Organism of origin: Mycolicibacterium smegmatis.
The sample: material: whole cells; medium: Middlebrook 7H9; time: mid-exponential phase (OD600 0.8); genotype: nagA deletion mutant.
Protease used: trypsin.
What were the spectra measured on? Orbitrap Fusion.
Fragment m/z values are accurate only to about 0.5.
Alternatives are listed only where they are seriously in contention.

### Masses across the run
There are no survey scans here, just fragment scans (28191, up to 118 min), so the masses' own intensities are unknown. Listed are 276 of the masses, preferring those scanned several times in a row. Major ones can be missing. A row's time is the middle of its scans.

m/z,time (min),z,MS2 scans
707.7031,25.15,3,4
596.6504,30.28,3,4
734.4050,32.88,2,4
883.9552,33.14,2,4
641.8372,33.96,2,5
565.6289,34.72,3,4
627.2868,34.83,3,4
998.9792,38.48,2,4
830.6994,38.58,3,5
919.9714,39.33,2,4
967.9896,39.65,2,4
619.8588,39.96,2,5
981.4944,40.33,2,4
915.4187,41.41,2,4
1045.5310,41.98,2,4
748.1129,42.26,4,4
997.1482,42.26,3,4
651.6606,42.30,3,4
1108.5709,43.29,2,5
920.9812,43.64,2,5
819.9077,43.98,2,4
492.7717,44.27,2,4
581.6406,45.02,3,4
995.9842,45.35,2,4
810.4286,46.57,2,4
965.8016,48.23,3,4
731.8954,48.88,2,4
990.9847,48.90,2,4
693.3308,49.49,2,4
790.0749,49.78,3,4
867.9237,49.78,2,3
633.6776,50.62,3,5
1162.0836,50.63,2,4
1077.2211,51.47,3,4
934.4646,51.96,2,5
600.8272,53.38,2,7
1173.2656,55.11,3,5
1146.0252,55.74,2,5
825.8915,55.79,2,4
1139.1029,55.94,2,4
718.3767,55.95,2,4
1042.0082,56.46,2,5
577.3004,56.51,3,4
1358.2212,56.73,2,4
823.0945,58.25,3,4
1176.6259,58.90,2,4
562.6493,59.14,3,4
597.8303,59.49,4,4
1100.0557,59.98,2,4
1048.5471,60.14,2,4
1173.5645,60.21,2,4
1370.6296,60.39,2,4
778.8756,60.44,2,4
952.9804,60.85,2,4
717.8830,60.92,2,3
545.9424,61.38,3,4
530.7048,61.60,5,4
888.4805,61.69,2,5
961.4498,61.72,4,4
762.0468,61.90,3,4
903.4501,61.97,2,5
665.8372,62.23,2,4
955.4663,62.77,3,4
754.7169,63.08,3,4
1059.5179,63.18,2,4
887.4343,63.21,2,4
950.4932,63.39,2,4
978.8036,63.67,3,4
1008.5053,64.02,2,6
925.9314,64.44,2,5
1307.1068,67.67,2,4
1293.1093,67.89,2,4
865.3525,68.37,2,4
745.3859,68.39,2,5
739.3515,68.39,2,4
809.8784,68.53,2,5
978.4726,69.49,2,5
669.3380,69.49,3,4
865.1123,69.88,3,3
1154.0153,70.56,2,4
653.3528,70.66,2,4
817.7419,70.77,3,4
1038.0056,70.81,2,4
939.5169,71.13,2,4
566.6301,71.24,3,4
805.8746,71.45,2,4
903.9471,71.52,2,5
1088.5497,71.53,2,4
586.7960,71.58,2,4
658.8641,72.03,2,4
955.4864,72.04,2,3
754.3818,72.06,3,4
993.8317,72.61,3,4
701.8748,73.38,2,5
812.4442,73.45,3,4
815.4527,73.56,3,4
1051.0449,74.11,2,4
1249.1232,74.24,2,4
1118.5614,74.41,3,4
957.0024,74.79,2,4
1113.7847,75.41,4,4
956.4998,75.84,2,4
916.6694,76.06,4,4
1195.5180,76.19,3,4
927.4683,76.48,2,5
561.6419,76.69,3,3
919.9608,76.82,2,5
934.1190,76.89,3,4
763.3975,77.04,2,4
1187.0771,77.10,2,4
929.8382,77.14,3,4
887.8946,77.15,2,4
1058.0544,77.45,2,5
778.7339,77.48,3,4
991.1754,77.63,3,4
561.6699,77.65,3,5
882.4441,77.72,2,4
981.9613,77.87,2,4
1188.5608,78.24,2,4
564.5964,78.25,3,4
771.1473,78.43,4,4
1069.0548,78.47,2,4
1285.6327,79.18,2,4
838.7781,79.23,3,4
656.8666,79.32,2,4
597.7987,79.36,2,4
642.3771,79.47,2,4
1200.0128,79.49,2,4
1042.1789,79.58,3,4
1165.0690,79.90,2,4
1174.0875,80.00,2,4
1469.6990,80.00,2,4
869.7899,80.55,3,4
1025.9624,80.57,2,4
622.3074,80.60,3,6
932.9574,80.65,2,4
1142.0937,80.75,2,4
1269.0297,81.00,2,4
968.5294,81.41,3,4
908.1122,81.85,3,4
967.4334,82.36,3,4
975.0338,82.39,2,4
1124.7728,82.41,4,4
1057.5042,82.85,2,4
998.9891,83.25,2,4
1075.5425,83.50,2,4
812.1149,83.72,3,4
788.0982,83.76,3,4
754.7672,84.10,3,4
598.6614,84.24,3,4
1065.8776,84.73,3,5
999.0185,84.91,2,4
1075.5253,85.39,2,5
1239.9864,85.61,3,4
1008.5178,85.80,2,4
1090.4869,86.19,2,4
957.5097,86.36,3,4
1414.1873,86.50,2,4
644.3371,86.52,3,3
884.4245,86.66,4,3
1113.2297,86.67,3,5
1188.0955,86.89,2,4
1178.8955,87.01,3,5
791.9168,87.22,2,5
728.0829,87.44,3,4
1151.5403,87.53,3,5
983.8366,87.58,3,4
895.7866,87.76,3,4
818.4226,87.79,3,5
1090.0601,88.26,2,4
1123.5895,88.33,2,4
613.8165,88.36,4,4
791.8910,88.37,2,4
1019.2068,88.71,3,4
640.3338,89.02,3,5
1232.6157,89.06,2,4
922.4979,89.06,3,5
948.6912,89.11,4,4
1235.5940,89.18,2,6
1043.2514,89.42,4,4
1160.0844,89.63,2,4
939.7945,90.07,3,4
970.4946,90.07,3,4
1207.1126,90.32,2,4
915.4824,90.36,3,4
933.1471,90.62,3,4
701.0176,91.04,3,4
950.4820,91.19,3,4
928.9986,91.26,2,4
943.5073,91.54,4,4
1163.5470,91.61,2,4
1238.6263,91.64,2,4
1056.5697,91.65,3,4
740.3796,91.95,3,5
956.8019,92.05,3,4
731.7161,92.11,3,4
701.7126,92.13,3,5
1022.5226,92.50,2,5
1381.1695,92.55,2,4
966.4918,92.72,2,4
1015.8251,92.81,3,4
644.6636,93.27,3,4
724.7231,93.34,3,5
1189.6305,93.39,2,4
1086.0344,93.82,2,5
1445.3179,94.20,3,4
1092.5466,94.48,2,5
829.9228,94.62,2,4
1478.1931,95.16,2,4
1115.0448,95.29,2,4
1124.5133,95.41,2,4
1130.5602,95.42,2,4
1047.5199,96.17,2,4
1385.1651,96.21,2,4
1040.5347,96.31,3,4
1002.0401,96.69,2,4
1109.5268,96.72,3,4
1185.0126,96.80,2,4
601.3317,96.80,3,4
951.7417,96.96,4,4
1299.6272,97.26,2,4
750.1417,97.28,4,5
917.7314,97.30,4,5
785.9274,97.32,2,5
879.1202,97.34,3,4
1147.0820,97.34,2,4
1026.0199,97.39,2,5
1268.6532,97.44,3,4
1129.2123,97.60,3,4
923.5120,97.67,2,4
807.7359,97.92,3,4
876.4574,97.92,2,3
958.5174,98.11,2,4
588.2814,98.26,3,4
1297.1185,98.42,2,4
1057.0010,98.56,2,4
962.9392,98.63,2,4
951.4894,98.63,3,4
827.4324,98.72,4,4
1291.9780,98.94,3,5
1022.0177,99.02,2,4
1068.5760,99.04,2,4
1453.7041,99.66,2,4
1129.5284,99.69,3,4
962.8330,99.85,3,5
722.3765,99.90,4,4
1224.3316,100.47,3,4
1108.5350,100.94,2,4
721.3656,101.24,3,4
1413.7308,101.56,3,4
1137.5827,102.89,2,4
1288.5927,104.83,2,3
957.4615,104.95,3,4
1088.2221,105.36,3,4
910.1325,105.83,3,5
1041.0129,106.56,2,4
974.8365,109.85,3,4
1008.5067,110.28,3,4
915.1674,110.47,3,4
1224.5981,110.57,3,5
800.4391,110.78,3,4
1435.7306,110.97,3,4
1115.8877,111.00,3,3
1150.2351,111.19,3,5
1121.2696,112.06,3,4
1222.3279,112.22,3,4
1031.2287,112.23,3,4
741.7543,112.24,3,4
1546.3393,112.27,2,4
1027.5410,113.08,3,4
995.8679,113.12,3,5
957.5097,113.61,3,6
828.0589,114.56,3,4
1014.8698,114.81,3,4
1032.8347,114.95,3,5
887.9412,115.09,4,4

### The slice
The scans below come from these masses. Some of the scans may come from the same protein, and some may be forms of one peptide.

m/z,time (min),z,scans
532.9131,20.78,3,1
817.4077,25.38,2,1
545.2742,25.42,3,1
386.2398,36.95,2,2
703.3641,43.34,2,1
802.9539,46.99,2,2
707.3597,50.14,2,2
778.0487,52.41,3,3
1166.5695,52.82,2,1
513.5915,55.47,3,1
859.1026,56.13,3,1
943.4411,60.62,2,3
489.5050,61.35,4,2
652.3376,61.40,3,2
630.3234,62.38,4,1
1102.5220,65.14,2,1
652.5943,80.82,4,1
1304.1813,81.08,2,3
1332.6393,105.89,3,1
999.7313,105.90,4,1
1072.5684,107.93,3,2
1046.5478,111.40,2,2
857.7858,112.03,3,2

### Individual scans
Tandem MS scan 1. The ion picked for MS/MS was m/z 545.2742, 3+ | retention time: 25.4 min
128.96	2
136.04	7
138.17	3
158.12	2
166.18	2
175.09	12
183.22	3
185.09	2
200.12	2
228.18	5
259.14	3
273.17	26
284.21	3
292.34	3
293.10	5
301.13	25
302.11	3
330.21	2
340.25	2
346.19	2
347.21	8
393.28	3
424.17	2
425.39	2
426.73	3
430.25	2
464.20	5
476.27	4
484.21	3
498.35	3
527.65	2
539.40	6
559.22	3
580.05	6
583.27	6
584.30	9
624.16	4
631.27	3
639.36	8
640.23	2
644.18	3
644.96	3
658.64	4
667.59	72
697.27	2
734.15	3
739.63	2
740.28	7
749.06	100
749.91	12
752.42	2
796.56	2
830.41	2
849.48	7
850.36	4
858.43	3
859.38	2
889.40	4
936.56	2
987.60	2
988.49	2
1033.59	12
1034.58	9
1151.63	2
Suggested sequence: HYSGRPSPLYEATR (prob. 99%)
From: Tryptophan synthase beta chain (trpB, I7G1G4)
Fragment matches: 136.04 = Y immonium; 158.12 = y1-NH3; 175.09 = y1; 259.14 = y2-NH3; 273.17 = a2; 301.13 = b2; 330.21 = y3-NH3; 347.21 = y3; 393.28 = b7++; 476.27 = y4; 498.35 = b9++; 580.05 = b10++; 583.27 = b5-H2O; 584.30 = b5-NH3; 639.36 = y5; 640.23 = y5 isotope; 667.59 = y12++; 749.06 = y13++; 752.42 = y6; 849.48 = y7; 850.36 = y7 isotope; 936.56 = y8; 1033.59 = y9; 1034.58 = y9 isotope

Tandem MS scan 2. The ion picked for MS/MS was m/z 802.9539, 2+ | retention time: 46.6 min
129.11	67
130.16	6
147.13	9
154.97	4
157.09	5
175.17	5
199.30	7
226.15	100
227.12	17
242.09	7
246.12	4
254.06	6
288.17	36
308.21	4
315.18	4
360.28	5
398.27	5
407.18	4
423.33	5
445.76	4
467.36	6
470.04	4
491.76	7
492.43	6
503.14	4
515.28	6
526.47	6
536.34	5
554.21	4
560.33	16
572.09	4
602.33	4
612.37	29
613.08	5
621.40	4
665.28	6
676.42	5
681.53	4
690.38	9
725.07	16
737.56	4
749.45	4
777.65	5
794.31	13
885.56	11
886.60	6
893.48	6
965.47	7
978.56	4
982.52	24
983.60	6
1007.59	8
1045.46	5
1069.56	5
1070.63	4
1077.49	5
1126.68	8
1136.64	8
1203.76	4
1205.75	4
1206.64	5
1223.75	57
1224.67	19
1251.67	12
Suggested sequence: GVPKPGSPPLDLSNVK (prob. 99%)
From: Long-chain-fatty-acid--AMP ligase FadD32 (fadD32, A0R618)
Fragment matches: 129.11 = a2; 147.13 = y1; 157.09 = b2; 226.15 = a3; 246.12 = y2; 254.06 = b3; 360.28 = y3; 536.34 = b6; 560.33 = y5; 612.37 = y12++; 676.42 = y13++; 725.07 = y14++; 794.31 = prec-H2O++; 885.56 = y8; 886.60 = y8 isotope; 965.47 = y9-NH3; 982.52 = y9; 983.60 = y9 isotope; 1045.46 = b11; 1069.56 = y10; 1126.68 = y11; 1205.75 = y12-H2O; 1206.64 = y12-NH3; 1223.75 = y12; 1224.67 = y12 isotope

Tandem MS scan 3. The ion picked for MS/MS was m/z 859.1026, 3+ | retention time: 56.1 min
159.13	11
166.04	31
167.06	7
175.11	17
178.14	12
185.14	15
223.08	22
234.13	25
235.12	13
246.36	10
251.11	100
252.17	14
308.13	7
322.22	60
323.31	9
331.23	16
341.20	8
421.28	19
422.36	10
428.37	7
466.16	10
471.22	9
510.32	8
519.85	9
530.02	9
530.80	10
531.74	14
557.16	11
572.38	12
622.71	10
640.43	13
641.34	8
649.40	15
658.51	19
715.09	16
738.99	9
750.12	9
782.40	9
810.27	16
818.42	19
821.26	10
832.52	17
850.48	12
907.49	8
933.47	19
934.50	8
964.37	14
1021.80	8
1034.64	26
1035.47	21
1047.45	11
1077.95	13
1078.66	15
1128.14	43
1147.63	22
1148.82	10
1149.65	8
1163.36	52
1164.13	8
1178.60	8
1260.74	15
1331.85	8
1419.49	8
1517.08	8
Suggested sequence: LHAVLDNC[Carbamidomethyl]HPSAILTTTEAAEGVR (prob. 99%)
From: Long-chain-fatty-acid--AMP ligase FadD32 (fadD32, A0R618)
Fragment matches: 166.04 = y3++; 175.11 = y1; 251.11 = b2; 322.22 = b3; 331.23 = y3; 421.28 = b4; 530.80 = b9++; 649.40 = b6; 658.51 = b12++; 715.09 = b13++; 832.52 = y8; 933.47 = y9; 934.50 = y9 isotope; 964.37 = y18++; 1021.80 = y19++; 1034.64 = y10; 1035.47 = y10 isotope; 1077.95 = y20++; 1147.63 = y11; 1148.82 = y11 isotope; 1163.36 = y22++; 1260.74 = y12; 1331.85 = y13

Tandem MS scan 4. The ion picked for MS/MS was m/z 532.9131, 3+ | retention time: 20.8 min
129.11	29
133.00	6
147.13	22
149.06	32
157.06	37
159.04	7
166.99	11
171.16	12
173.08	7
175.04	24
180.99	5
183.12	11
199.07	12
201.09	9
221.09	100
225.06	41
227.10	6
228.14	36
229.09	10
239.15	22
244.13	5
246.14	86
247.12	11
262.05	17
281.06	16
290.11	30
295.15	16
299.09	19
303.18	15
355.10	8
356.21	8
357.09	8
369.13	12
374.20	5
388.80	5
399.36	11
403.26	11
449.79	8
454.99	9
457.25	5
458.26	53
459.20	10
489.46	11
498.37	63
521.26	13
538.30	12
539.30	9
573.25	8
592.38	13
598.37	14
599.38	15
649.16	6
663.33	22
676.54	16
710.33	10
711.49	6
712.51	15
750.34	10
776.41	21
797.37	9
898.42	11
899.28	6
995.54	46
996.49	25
Suggested sequence: SSAGVAEPTSHDPDAR (prob. 99%)
From: Tryptophan synthase beta chain (trpB, I7G1G4)
Fragment matches: 147.13 = a2; 157.06 = b2-H2O or y1-H2O; 175.04 = y1 or b2; 180.99 = y3++; 228.14 = y2-H2O or b3-H2O; 246.14 = y2 or b3; 303.18 = b4; 374.20 = a5; 399.36 = y7++ or y11+++; 449.79 = y8++; 458.26 = y4; 459.20 = y4 isotope; 498.37 = y9++; 573.25 = y5; 598.37 = y11++; 676.54 = y13++ or b14++; 710.33 = y6; 797.37 = y7; 898.42 = y8; 899.28 = y8 isotope; 995.54 = y9; 996.49 = y9 isotope

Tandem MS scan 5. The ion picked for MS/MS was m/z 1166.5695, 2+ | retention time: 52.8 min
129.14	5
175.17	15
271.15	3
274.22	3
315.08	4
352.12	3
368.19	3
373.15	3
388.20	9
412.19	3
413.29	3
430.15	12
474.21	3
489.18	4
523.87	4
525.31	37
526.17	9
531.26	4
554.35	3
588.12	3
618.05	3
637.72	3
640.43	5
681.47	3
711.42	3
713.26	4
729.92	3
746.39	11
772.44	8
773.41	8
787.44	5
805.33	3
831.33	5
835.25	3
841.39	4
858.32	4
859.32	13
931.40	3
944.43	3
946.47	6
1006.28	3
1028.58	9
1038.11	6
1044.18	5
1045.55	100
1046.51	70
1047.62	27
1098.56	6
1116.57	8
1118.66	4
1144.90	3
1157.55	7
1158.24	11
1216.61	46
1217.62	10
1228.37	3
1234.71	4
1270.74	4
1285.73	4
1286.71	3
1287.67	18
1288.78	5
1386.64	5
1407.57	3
Suggested sequence: KEGDTGGTISVAPNFAFDHAAAR (prob. 99%)
From: Long-chain-fatty-acid--AMP ligase FadD32 (fadD32, A0R618)
Fragment matches: 175.17 = y1; 315.08 = b3; 388.20 = y4; 412.19 = b4-H2O; 413.29 = b4-NH3; 430.15 = b4; 525.31 = y5; 526.17 = y5 isotope; 531.26 = b5; 640.43 = y6; 746.39 = b8; 787.44 = y7; 858.32 = y8; 859.32 = b9; 946.47 = b10; 1028.58 = b11-NH3; 1038.11 = y21++; 1045.55 = b11; 1046.51 = b11 isotope; 1098.56 = b12-H2O; 1116.57 = b12; 1157.55 = prec-H2O++; 1216.61 = y11; 1217.62 = y11 isotope; 1287.67 = y12; 1288.78 = y12 isotope; 1386.64 = y13

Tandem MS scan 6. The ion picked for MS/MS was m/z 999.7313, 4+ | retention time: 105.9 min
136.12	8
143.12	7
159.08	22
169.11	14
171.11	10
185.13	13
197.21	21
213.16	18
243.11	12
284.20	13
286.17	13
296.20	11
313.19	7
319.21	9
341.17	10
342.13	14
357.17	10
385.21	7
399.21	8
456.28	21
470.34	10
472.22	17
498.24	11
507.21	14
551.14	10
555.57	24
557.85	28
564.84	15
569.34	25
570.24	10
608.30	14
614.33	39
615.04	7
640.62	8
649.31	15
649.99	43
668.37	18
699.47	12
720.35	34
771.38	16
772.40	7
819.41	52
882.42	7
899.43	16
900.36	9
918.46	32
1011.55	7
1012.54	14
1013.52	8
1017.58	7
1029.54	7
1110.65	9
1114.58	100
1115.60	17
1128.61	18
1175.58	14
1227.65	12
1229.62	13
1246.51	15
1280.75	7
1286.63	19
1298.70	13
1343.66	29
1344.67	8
Suggested sequence: VIAVDAVPDDVASTWVNPDEPDETTIAYLQYTSGSTR (prob. 90%)
From: Long-chain-fatty-acid--AMP ligase FadD32 (fadD32, A0R618)
Fragment matches: 136.12 = Y immonium; 159.08 = W immonium; 185.13 = a2; 213.16 = b2; 284.20 = b3; 470.34 = a5; 507.21 = y5; 569.34 = b6; 570.24 = b6 isotope; 608.30 = y6; 668.37 = b7; 771.38 = y7; 772.40 = y7 isotope; 882.42 = y8-NH3; 899.43 = y8; 900.36 = y8 isotope; 1012.54 = y9; 1013.52 = y9 isotope; 1175.58 = y10; 1246.51 = y11

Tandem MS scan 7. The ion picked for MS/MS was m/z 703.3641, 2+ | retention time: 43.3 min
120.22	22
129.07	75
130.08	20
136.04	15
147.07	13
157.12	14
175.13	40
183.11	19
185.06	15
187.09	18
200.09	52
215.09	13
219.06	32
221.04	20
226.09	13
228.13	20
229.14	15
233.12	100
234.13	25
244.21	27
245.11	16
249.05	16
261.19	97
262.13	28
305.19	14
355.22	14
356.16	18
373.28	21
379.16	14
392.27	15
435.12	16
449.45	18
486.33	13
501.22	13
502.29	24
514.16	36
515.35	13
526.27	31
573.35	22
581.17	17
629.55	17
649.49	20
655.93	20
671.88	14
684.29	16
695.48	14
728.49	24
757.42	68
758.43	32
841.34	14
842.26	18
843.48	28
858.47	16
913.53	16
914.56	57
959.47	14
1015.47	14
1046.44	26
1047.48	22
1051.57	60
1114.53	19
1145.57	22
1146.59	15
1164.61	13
Suggested sequence: LFVSTTPSAEEPK (prob. 99%)
From: Long-chain-fatty-acid--AMP ligase FadD32 (fadD32, A0R618)
Fragment matches: 120.22 = F immonium; 129.07 = y1-H2O; 147.07 = y1; 233.12 = a2; 244.21 = y2; 261.19 = b2; 355.22 = y3-H2O; 373.28 = y3; 502.29 = y4; 573.35 = y5; 649.49 = b6; 728.49 = b7-H2O; 757.42 = y7; 758.43 = y7 isotope; 858.47 = y8; 959.47 = y9; 1015.47 = b10-H2O; 1046.44 = y10; 1145.57 = y11; 1146.59 = y11 isotope

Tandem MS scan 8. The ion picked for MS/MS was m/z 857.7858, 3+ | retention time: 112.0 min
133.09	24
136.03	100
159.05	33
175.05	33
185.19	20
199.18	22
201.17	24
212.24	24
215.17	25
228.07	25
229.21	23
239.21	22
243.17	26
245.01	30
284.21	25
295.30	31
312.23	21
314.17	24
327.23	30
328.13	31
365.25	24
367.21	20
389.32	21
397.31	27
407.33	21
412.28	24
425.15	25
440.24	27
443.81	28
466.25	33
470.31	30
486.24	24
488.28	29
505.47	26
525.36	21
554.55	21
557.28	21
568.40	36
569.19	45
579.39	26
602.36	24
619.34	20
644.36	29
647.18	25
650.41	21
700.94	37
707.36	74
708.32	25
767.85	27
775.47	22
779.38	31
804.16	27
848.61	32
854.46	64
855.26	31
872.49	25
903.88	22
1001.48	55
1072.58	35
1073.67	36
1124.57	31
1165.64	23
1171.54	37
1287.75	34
Suggested sequence: VAILC[Carbamidomethyl]PQNLDYLVAFFGALYAGR (prob. 99%)
From: Long-chain-fatty-acid--AMP ligase FadD32 (fadD32, A0R618)
Fragment matches: 136.03 = Y immonium; 175.05 = y1; 199.18 = b4++; 215.17 = y2-NH3; 284.21 = b3; 397.31 = b4; 466.25 = y4; 505.47 = b9++; 557.28 = b5; 579.39 = y5; 644.36 = b11++; 650.41 = y6; 700.94 = b12++; 707.36 = y7; 708.32 = y7 isotope; 854.46 = y8; 1001.48 = y9; 1072.58 = y10; 1124.57 = b10; 1171.54 = y11; 1287.75 = b11

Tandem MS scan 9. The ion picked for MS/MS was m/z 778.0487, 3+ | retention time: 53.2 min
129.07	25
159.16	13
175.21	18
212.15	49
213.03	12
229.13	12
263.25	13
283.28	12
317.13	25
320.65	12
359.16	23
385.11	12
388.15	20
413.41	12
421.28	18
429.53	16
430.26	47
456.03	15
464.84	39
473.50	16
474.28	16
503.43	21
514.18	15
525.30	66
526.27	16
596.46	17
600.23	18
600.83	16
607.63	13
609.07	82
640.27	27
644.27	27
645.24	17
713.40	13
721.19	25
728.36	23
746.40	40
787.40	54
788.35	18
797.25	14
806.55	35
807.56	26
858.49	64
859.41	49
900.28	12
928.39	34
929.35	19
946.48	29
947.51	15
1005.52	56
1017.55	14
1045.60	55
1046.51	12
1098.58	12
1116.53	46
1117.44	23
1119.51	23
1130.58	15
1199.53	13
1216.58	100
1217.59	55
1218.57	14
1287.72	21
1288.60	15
Same neutral mass as scan 5, at another charge and at about the same time. Recurring here: scan 5's y1, y4, y5, y6, y7, y8, y11 and y12.
Suggested sequence: KEGDTGGTISVAPNFAFDHAAAR (prob. 99%)
From: Long-chain-fatty-acid--AMP ligase FadD32 (fadD32, A0R618)
Fragment matches: 159.16 = y3++; 175.21 = y1; 229.13 = y2-NH3; 263.25 = y5++; 317.13 = y3; 320.65 = y6++; 388.15 = y4; 503.43 = y9++; 514.18 = b5-NH3 or b11-H2O++; 525.30 = y5; 526.27 = y5 isotope; 607.63 = b13++; 609.07 = y11++; 640.27 = y6; 644.27 = y12++; 728.36 = b8-H2O or y14-H2O++; 746.40 = b8; 787.40 = y7; 788.35 = y7 isotope; 858.49 = y8; 928.39 = b10-H2O; 929.35 = b10-H2O isotope; 946.48 = b10; 947.51 = b10 isotope; 1005.52 = y9; 1045.60 = b11; 1046.51 = b11 isotope; 1098.58 = b12-H2O; 1116.53 = b12; 1117.44 = b12 isotope; 1119.51 = y10; 1199.53 = y11-NH3; 1216.58 = y11; 1217.59 = y11 isotope; 1287.72 = y12; 1288.60 = y12 isotope

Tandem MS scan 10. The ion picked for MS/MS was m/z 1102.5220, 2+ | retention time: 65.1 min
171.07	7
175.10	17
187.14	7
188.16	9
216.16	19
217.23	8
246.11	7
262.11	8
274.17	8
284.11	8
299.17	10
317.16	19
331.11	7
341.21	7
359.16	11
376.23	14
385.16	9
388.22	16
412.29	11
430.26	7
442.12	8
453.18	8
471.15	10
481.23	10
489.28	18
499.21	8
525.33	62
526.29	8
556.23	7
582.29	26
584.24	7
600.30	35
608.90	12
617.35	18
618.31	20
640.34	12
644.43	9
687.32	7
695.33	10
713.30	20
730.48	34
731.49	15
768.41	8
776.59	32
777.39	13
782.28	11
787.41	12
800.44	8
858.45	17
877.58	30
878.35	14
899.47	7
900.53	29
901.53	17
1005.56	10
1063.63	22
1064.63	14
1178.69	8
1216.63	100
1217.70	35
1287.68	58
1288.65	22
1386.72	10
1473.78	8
Against scan 9, the neutral mass is about 128.09 Da lighter. Recurring here: scan 9's y6, y7, y8, y9, y11, y11++, y12 and y12++. Moved by the same mass: scan 9's b8 to 618.31 (b7 here).
Suggested sequence: EGDTGGTISVAPNFAFDHAAAR (prob. 99%)
From: Long-chain-fatty-acid--AMP ligase FadD32 (fadD32, A0R618)
Fragment matches: 175.10 = y1; 187.14 = b2; 246.11 = y2; 274.17 = a3; 284.11 = b3-H2O; 299.17 = y3-H2O; 317.16 = y3; 385.16 = b4-H2O; 388.22 = y4; 442.12 = b5-H2O; 489.28 = a6; 499.21 = b6-H2O; 525.33 = y5; 526.29 = y5 isotope; 600.30 = b7-H2O; 608.90 = y11++; 618.31 = b7; 640.34 = y6; 644.43 = y12++; 713.30 = b8-H2O; 787.41 = y7; 800.44 = b9-H2O; 858.45 = y8; 899.47 = b10-H2O; 1005.56 = y9; 1216.63 = y11; 1217.70 = y11 isotope; 1287.68 = y12; 1288.65 = y12 isotope; 1386.72 = y13; 1473.78 = y14

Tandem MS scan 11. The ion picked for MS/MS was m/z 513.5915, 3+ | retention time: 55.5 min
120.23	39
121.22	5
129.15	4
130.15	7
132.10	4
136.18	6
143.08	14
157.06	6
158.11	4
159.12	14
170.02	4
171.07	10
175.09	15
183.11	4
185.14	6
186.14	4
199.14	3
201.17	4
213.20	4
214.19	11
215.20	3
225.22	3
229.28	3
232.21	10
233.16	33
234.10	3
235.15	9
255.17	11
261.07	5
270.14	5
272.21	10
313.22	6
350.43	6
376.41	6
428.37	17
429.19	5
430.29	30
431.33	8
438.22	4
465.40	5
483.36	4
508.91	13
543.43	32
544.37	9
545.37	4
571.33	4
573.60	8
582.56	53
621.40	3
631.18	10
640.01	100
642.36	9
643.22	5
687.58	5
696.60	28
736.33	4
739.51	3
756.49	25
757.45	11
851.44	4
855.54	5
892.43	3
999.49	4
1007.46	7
Suggested sequence: FLDFSTERDGVPR (prob. 99%)
From: Long-chain-fatty-acid--AMP ligase FadD32 (fadD32, A0R618)
Fragment matches: 120.23 = F immonium; 175.09 = y1; 233.16 = a2; 255.17 = y2-NH3; 261.07 = b2; 272.21 = y2; 350.43 = y6++; 376.41 = b3; 428.37 = y4; 429.19 = y4 isotope; 465.40 = y8++; 508.91 = y9++; 543.43 = y5; 544.37 = y5 isotope; 582.56 = y10++; 640.01 = y11++; 696.60 = y12++

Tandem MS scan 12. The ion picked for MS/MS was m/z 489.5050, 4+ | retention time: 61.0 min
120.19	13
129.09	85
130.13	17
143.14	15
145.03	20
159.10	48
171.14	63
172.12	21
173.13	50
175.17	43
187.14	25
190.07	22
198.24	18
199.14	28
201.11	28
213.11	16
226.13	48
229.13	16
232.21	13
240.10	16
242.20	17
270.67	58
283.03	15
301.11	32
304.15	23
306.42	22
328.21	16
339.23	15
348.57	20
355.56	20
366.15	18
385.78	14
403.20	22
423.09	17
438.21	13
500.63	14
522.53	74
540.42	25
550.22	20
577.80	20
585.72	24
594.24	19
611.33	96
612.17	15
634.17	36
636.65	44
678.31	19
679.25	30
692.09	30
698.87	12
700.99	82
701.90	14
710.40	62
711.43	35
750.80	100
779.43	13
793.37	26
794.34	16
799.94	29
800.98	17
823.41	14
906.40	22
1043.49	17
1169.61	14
Suggested sequence: DGQIKFPDGSSIVAHVER (prob. 99%)
From: Long-chain-fatty-acid--AMP ligase FadD32 (fadD32, A0R618)
Fragment matches: 120.19 = F immonium; 145.03 = a2; 173.13 = b2; 175.17 = y1; 270.67 = y4++; 283.03 = b3-H2O; 301.11 = b3; 304.15 = y2; 306.42 = y5++; 403.20 = y3; 423.09 = y12+++; 540.42 = y4; 585.72 = y11++; 611.33 = y5; 612.17 = y5 isotope; 634.17 = y12++; 710.40 = y6; 711.43 = y6 isotope; 823.41 = y7; 1169.61 = y11

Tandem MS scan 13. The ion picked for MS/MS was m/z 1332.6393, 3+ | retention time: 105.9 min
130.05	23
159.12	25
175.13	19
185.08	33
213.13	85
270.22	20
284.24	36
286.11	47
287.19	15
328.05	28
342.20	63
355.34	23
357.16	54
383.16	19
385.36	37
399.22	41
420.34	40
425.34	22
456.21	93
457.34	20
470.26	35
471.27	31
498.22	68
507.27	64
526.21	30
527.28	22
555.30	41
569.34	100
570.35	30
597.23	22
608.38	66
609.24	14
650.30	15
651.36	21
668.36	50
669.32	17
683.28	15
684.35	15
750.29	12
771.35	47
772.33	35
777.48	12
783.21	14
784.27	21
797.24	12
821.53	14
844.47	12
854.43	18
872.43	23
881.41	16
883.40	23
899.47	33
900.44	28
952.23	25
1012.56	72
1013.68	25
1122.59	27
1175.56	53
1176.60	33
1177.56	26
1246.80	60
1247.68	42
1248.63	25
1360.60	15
Same neutral mass as scan 6, at another charge and at about the same time. Recurring here: that scan's b7, y5, y6, y7, y8, y9, y10 and y11.
Suggested sequence: VIAVDAVPDDVASTWVNPDEPDETTIAYLQYTSGSTR (prob. 90%)
From: Long-chain-fatty-acid--AMP ligase FadD32 (fadD32, A0R618)
Fragment matches: 159.12 = W immonium; 175.13 = y1; 185.08 = a2; 213.13 = b2; 284.24 = b3; 383.16 = b4 or b8++; 420.34 = y4; 498.22 = b5; 507.27 = y5; 569.34 = b6; 570.35 = b6 isotope; 608.38 = y6; 609.24 = y6 isotope; 650.30 = b7-H2O; 668.36 = b7; 669.32 = b7 isotope; 771.35 = y7; 881.41 = y8-H2O; 899.47 = y8; 952.23 = y17++; 1012.56 = y9; 1013.68 = y9 isotope; 1122.59 = y20++; 1175.56 = y10; 1176.60 = y10 isotope; 1246.80 = y11; 1247.68 = y11 isotope

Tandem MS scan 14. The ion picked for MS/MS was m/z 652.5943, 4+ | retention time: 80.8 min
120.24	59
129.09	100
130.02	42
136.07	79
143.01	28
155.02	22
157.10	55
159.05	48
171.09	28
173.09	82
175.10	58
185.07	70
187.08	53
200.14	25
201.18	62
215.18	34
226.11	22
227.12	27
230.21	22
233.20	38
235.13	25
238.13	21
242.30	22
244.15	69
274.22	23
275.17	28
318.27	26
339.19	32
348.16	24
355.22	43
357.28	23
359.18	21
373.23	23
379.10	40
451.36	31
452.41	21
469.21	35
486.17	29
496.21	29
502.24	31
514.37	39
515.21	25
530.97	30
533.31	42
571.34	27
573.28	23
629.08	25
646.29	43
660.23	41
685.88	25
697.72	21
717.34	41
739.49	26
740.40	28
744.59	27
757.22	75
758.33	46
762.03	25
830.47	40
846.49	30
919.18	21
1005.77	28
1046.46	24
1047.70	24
Against scan 7, this peptide measures about 1201.63 Da heavier. Recurring here: scan 7's y2, y3, y4, y5, y7 and y10.
Suggested sequence: AIKPSYGLAEATLFVSTTPSAEEPK (prob. 99%)
From: Long-chain-fatty-acid--AMP ligase FadD32 (fadD32, A0R618)
Fragment matches: 129.09 = y1-H2O; 136.07 = Y immonium; 157.10 = a2; 185.07 = b2; 187.08 = y3++; 226.11 = y2-H2O; 227.12 = y2-NH3; 244.15 = y2; 359.18 = b7++; 373.23 = y3; 379.10 = y7++; 451.36 = b9++; 502.24 = y4; 573.28 = y5; 660.23 = y6; 717.34 = b7; 757.22 = y7; 758.33 = y7 isotope; 830.47 = b8; 1046.46 = y10

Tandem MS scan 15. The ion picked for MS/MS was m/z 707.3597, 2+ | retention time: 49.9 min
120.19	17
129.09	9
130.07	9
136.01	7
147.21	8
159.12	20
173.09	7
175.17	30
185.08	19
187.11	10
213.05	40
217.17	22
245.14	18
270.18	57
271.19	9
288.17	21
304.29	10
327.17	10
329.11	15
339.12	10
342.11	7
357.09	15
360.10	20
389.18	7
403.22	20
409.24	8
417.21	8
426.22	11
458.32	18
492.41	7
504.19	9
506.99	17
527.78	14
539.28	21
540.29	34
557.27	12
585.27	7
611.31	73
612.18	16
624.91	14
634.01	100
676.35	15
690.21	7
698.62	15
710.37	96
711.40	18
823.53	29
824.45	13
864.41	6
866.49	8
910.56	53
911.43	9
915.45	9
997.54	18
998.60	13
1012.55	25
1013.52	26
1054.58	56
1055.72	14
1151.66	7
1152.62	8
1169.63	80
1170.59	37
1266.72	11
Relative to scan 12, the neutral mass is about 541.29 Da lighter. Shared peaks include that scan's y3, y4, y5, y6, y7, y11, y11++ and y12++.
Suggested sequence: FPDGSSIVAHVER (prob. 99%)
From: Long-chain-fatty-acid--AMP ligase FadD32 (fadD32, A0R618)
Fragment matches: 175.17 = y1; 217.17 = a2; 245.14 = b2; 304.29 = y2; 342.11 = b3-H2O; 360.10 = b3; 389.18 = a4; 403.22 = y3; 417.21 = b4; 504.19 = b5; 527.78 = y10++; 540.29 = y4; 585.27 = y11++; 611.31 = y5; 612.18 = y5 isotope; 634.01 = y12++; 676.35 = a7; 698.62 = prec-H2O++; 710.37 = y6; 711.40 = y6 isotope; 823.53 = y7; 824.45 = y7 isotope; 910.56 = y8; 911.43 = y8 isotope; 997.54 = y9; 998.60 = y9 isotope; 1054.58 = y10; 1055.72 = y10 isotope; 1151.66 = y11-H2O; 1152.62 = y11-NH3; 1169.63 = y11; 1170.59 = y11 isotope; 1266.72 = y12

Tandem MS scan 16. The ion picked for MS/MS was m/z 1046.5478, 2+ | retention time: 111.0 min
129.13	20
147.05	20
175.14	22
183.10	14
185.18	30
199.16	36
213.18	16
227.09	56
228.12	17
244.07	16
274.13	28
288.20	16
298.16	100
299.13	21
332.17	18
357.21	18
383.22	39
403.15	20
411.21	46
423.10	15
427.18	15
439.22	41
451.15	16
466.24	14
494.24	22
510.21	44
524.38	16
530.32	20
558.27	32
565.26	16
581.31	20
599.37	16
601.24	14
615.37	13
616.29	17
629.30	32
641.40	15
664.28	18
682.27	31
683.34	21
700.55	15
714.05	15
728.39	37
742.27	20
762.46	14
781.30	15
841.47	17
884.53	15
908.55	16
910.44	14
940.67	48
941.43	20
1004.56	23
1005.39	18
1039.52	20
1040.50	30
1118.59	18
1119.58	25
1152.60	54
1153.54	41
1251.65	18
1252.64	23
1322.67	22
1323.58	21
Suggested sequence: LVPEALM[Oxidation]AVIEEVTAAYEK (prob. 99%)
From: Tryptophan synthase beta chain (trpB, I7G1G4)
Fragment matches: 129.13 = y1-H2O; 147.05 = y1; 185.18 = a2; 213.18 = b2; 411.21 = a4; 439.22 = y3 or b4; 510.21 = y4; 581.31 = y5; 664.28 = y6-H2O; 682.27 = y6; 781.30 = y7; 841.47 = b8; 910.44 = y8; 940.67 = y17++; 1039.52 = y9; 1152.60 = y10; 1153.54 = y10 isotope; 1251.65 = y11; 1322.67 = y12; 1323.58 = y12 isotope

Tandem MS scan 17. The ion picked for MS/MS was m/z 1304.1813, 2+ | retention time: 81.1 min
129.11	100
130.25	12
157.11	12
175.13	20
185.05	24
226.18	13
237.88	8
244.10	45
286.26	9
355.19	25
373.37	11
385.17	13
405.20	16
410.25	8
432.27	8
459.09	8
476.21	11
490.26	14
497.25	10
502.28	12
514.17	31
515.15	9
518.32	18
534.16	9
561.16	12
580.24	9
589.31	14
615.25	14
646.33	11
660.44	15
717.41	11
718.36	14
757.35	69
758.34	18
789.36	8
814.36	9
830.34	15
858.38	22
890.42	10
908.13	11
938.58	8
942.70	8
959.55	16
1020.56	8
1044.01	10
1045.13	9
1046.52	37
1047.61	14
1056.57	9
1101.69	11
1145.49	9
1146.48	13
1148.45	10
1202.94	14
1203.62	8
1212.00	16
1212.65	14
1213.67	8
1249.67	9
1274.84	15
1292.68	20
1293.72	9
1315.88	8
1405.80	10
Same neutral mass as scan 14, at another charge and at about the same time. Recurring here: that scan's b2, b7, b8, y2, y3, y4, y7 and y10.
Suggested sequence: AIKPSYGLAEATLFVSTTPSAEEPK (prob. 99%)
From: Long-chain-fatty-acid--AMP ligase FadD32 (fadD32, A0R618)
Fragment matches: 129.11 = y1-H2O; 157.11 = a2; 185.05 = b2; 226.18 = y2-H2O; 244.10 = y2; 355.19 = y3-H2O; 373.37 = y3; 410.25 = b4; 497.25 = b5; 502.28 = y4; 660.44 = b6 or y6; 717.41 = b7; 757.35 = y7; 758.34 = y7 isotope; 789.36 = y15++; 830.34 = b8; 858.38 = y8; 959.55 = y9; 1046.52 = y10; 1047.61 = y10 isotope; 1101.69 = b11; 1145.49 = y11; 1292.68 = y12; 1293.72 = y12 isotope; 1315.88 = b13; 1405.80 = y13

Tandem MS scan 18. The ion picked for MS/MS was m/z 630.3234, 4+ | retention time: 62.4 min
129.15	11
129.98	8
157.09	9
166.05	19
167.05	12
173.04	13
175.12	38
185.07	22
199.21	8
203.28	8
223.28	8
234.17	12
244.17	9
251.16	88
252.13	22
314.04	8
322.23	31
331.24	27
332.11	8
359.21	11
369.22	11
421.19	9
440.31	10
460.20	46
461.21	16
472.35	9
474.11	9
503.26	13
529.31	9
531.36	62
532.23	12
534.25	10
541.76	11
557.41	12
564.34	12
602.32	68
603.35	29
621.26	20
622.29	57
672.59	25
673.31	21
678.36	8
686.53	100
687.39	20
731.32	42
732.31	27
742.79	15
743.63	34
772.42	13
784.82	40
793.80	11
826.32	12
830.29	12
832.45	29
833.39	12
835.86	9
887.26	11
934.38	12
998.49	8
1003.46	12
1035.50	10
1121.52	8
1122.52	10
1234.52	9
Compared with scan 3, the neutral mass is about 57.02 Da lighter. The peaks in common include that scan's b2, b3, b4, y1, y3 and y8. Moved by the same mass, divided by the ion's charge: scan 3's b13++ to 686.53.
Suggested sequence: LHAVLDNCHPSAILTTTEAAEGVR (prob. 99%)
From: Long-chain-fatty-acid--AMP ligase FadD32 (fadD32, A0R618)
Fragment matches: 157.09 = y1-H2O; 175.12 = y1; 251.16 = b2; 322.23 = b3; 331.24 = y3; 421.19 = b4; 460.20 = y4; 461.21 = y4 isotope; 531.36 = y5; 532.23 = y5 isotope; 534.25 = b5; 602.32 = y6; 603.35 = y6 isotope; 686.53 = b13++; 731.32 = y7; 742.79 = b14++; 832.45 = y8; 833.39 = y8 isotope; 1003.46 = b9

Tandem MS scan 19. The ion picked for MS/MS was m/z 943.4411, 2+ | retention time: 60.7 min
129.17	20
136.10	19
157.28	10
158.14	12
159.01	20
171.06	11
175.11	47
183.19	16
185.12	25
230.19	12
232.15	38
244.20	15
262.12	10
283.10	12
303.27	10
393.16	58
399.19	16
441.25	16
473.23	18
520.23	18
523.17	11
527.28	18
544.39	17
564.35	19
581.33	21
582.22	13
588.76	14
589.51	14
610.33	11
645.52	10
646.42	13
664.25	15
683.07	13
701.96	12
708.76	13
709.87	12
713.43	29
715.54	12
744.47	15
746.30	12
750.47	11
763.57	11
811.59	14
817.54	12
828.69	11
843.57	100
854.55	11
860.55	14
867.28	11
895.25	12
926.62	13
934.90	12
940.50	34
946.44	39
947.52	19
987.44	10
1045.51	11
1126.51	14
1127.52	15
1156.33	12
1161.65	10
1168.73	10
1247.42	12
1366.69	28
Suggested sequence: AEYRPITDTEAMDAFR (prob. 99%)
From: Tryptophan synthase beta chain (trpB, I7G1G4)
Fragment matches: 136.10 = Y immonium; 175.11 = y1; 393.16 = y3; 520.23 = b4; 713.43 = b6-NH3; 843.57 = y14++; 940.50 = y8; 946.44 = b8; 947.52 = b8 isotope; 1366.69 = y12

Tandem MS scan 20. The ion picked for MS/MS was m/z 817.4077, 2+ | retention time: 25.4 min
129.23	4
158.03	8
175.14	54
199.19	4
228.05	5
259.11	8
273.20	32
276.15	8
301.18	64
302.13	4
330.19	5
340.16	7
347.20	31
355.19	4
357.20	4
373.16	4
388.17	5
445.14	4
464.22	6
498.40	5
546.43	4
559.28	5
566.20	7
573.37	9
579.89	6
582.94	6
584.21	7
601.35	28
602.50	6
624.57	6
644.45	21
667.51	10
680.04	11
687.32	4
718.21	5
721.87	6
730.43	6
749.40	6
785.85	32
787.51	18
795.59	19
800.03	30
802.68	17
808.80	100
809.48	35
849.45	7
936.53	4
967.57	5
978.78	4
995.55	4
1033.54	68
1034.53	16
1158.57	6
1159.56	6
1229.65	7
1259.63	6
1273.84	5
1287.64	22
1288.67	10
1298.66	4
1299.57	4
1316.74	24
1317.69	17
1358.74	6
Same neutral mass as scan 1, in a different charge state and at about the same time. The peaks in common include that scan's b2, y1, y3, y7, y8, y9 and y12++.
Suggested sequence: HYSGRPSPLYEATR (prob. 99%)
From: Tryptophan synthase beta chain (trpB, I7G1G4)
Fragment matches: 158.03 = y1-NH3; 175.14 = y1; 259.11 = y2-NH3; 273.20 = a2; 276.15 = y2; 301.18 = b2; 330.19 = y3-NH3; 347.20 = y3; 388.17 = b3; 445.14 = b4; 573.37 = a5; 584.21 = b5-NH3; 601.35 = b5; 602.50 = b5 isotope; 644.45 = b11++; 667.51 = y12++; 680.04 = b12++; 808.80 = prec-H2O++; 849.45 = y7; 936.53 = y8; 967.57 = a9; 995.55 = b9; 1033.54 = y9; 1034.53 = y9 isotope; 1158.57 = b10; 1229.65 = y11-NH3; 1259.63 = a11; 1287.64 = b11; 1288.67 = b11 isotope; 1316.74 = y12-NH3; 1317.69 = y12-NH3 isotope; 1358.74 = b12

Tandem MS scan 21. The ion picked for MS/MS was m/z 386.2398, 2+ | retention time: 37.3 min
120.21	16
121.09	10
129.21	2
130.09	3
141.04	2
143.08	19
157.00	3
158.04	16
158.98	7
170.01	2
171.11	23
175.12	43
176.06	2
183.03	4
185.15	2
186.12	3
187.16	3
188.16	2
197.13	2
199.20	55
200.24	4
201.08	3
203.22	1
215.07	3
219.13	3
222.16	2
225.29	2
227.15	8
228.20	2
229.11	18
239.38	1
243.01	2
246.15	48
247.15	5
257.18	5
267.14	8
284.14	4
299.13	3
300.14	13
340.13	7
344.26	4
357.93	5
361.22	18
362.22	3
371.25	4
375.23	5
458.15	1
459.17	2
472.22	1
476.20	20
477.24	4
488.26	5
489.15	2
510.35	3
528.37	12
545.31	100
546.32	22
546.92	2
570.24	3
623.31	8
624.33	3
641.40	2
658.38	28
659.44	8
Suggested sequence: IIGLEAR (prob. 99%)
From: Tryptophan synthase beta chain (trpB, I7G1G4)
Fragment matches: 158.04 = y1-NH3; 175.12 = y1; 199.20 = a2; 227.15 = b2; 229.11 = y2-NH3; 246.15 = y2; 267.14 = b3-NH3; 284.14 = b3; 375.23 = y3; 488.26 = y4; 489.15 = y4 isotope; 528.37 = y5-NH3; 545.31 = y5; 546.32 = y5 isotope; 641.40 = y6-NH3; 658.38 = y6; 659.44 = y6 isotope

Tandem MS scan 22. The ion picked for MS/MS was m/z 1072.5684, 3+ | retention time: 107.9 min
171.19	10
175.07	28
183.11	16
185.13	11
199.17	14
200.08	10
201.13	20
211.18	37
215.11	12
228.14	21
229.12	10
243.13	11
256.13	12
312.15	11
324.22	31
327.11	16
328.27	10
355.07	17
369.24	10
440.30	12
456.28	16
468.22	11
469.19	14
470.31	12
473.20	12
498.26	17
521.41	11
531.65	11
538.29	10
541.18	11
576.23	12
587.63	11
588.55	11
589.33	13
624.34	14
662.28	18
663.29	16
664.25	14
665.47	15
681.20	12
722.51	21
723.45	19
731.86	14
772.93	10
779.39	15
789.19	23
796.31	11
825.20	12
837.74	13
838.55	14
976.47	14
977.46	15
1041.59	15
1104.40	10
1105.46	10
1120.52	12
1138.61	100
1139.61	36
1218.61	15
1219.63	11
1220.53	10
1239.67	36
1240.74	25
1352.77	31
Suggested sequence: IPTGVQITHLNLATNVVQVIEALEGEEGDR (prob. 90%)
From: Long-chain-fatty-acid--AMP ligase FadD32 (fadD32, A0R618)
Fragment matches: 175.07 = y1; 183.11 = a2; 211.18 = b2; 312.15 = b3; 369.24 = b4; 440.30 = a5; 468.22 = b5; 662.28 = y6; 1104.40 = y10

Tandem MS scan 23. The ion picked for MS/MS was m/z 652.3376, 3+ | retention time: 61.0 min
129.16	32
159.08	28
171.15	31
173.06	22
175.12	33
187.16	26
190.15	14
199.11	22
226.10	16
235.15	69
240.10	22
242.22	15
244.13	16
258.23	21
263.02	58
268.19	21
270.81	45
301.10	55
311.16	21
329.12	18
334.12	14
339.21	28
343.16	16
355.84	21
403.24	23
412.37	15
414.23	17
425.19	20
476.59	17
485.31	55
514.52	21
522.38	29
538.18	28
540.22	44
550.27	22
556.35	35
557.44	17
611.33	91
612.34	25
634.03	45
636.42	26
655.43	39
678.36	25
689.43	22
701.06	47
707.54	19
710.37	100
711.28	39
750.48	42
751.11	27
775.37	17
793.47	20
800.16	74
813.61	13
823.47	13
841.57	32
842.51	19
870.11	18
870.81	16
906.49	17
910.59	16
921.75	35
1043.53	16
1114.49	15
Same neutral mass as scan 12, in a different charge state and at about the same time. The peaks in common include scan 12's y1, y3, y4, y4++, y5, y6, y7 and y12++.
Suggested sequence: DGQIKFPDGSSIVAHVER (prob. 99%)
From: Long-chain-fatty-acid--AMP ligase FadD32 (fadD32, A0R618)
Fragment matches: 173.06 = b2; 175.12 = y1; 270.81 = y4++; 301.10 = b3; 355.84 = y6++; 403.24 = y3; 412.37 = y7++; 414.23 = b4; 540.22 = y4; 611.33 = y5; 612.34 = y5 isotope; 634.03 = y12++; 689.43 = b6; 707.54 = y13++; 710.37 = y6; 711.28 = y6 isotope; 823.47 = y7; 910.59 = y8; 1114.49 = b11-H2O

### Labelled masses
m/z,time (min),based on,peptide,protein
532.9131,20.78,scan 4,SSAGVAEPTSHDPDAR,trpB
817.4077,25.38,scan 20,HYSGRPSPLYEATR,trpB
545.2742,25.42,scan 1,HYSGRPSPLYEATR,trpB
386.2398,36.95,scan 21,IIGLEAR,trpB
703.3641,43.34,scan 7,LFVSTTPSAEEPK,fadD32
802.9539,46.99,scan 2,GVPKPGSPPLDLSNVK,fadD32
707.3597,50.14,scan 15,FPDGSSIVAHVER,fadD32
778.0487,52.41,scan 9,KEGDTGGTISVAPNFAFDHAAAR,fadD32
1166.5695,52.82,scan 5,KEGDTGGTISVAPNFAFDHAAAR,fadD32
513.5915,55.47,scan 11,FLDFSTERDGVPR,fadD32
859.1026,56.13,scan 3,LHAVLDNC[Carbamidomethyl]HPSAILTTTEAAEGVR,fadD32
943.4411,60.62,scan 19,AEYRPITDTEAMDAFR,trpB
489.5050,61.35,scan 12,DGQIKFPDGSSIVAHVER,fadD32
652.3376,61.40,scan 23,DGQIKFPDGSSIVAHVER,fadD32
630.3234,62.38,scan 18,LHAVLDNCHPSAILTTTEAAEGVR,fadD32
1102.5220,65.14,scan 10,EGDTGGTISVAPNFAFDHAAAR,fadD32
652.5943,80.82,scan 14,AIKPSYGLAEATLFVSTTPSAEEPK,fadD32
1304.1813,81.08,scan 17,AIKPSYGLAEATLFVSTTPSAEEPK,fadD32
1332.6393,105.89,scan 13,VIAVDAVPDDVASTWVNPDEPDETTIAYLQYTSGSTR,fadD32
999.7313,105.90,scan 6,VIAVDAVPDDVASTWVNPDEPDETTIAYLQYTSGSTR,fadD32
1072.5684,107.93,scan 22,IPTGVQITHLNLATNVVQVIEALEGEEGDR,fadD32
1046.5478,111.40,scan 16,LVPEALM[Oxidation]AVIEEVTAAYEK,trpB
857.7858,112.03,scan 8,VAILC[Carbamidomethyl]PQNLDYLVAFFGALYAGR,fadD32

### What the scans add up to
- Scans 1, 4, 16, 19, 20 and 21: 5 peptides of Tryptophan synthase beta chain (trpB, I7G1G4). These scans cover residues 12-27, 37-55, 72-85, 229-235 and 344-359 of its 425 residues.
- Scans 2, 3, 5, 6, 7, 8, 9, 10, 11, 12, 13, 14, 15, 17, 18, 22 and 23: 12 peptides of Long-chain-fatty-acid--AMP ligase FadD32 (fadD32, A0R618). These scans cover residues 10-27, 40-52, 80-102, 119-142, 156-222, 270-308 and 338-362 of its 630 residues.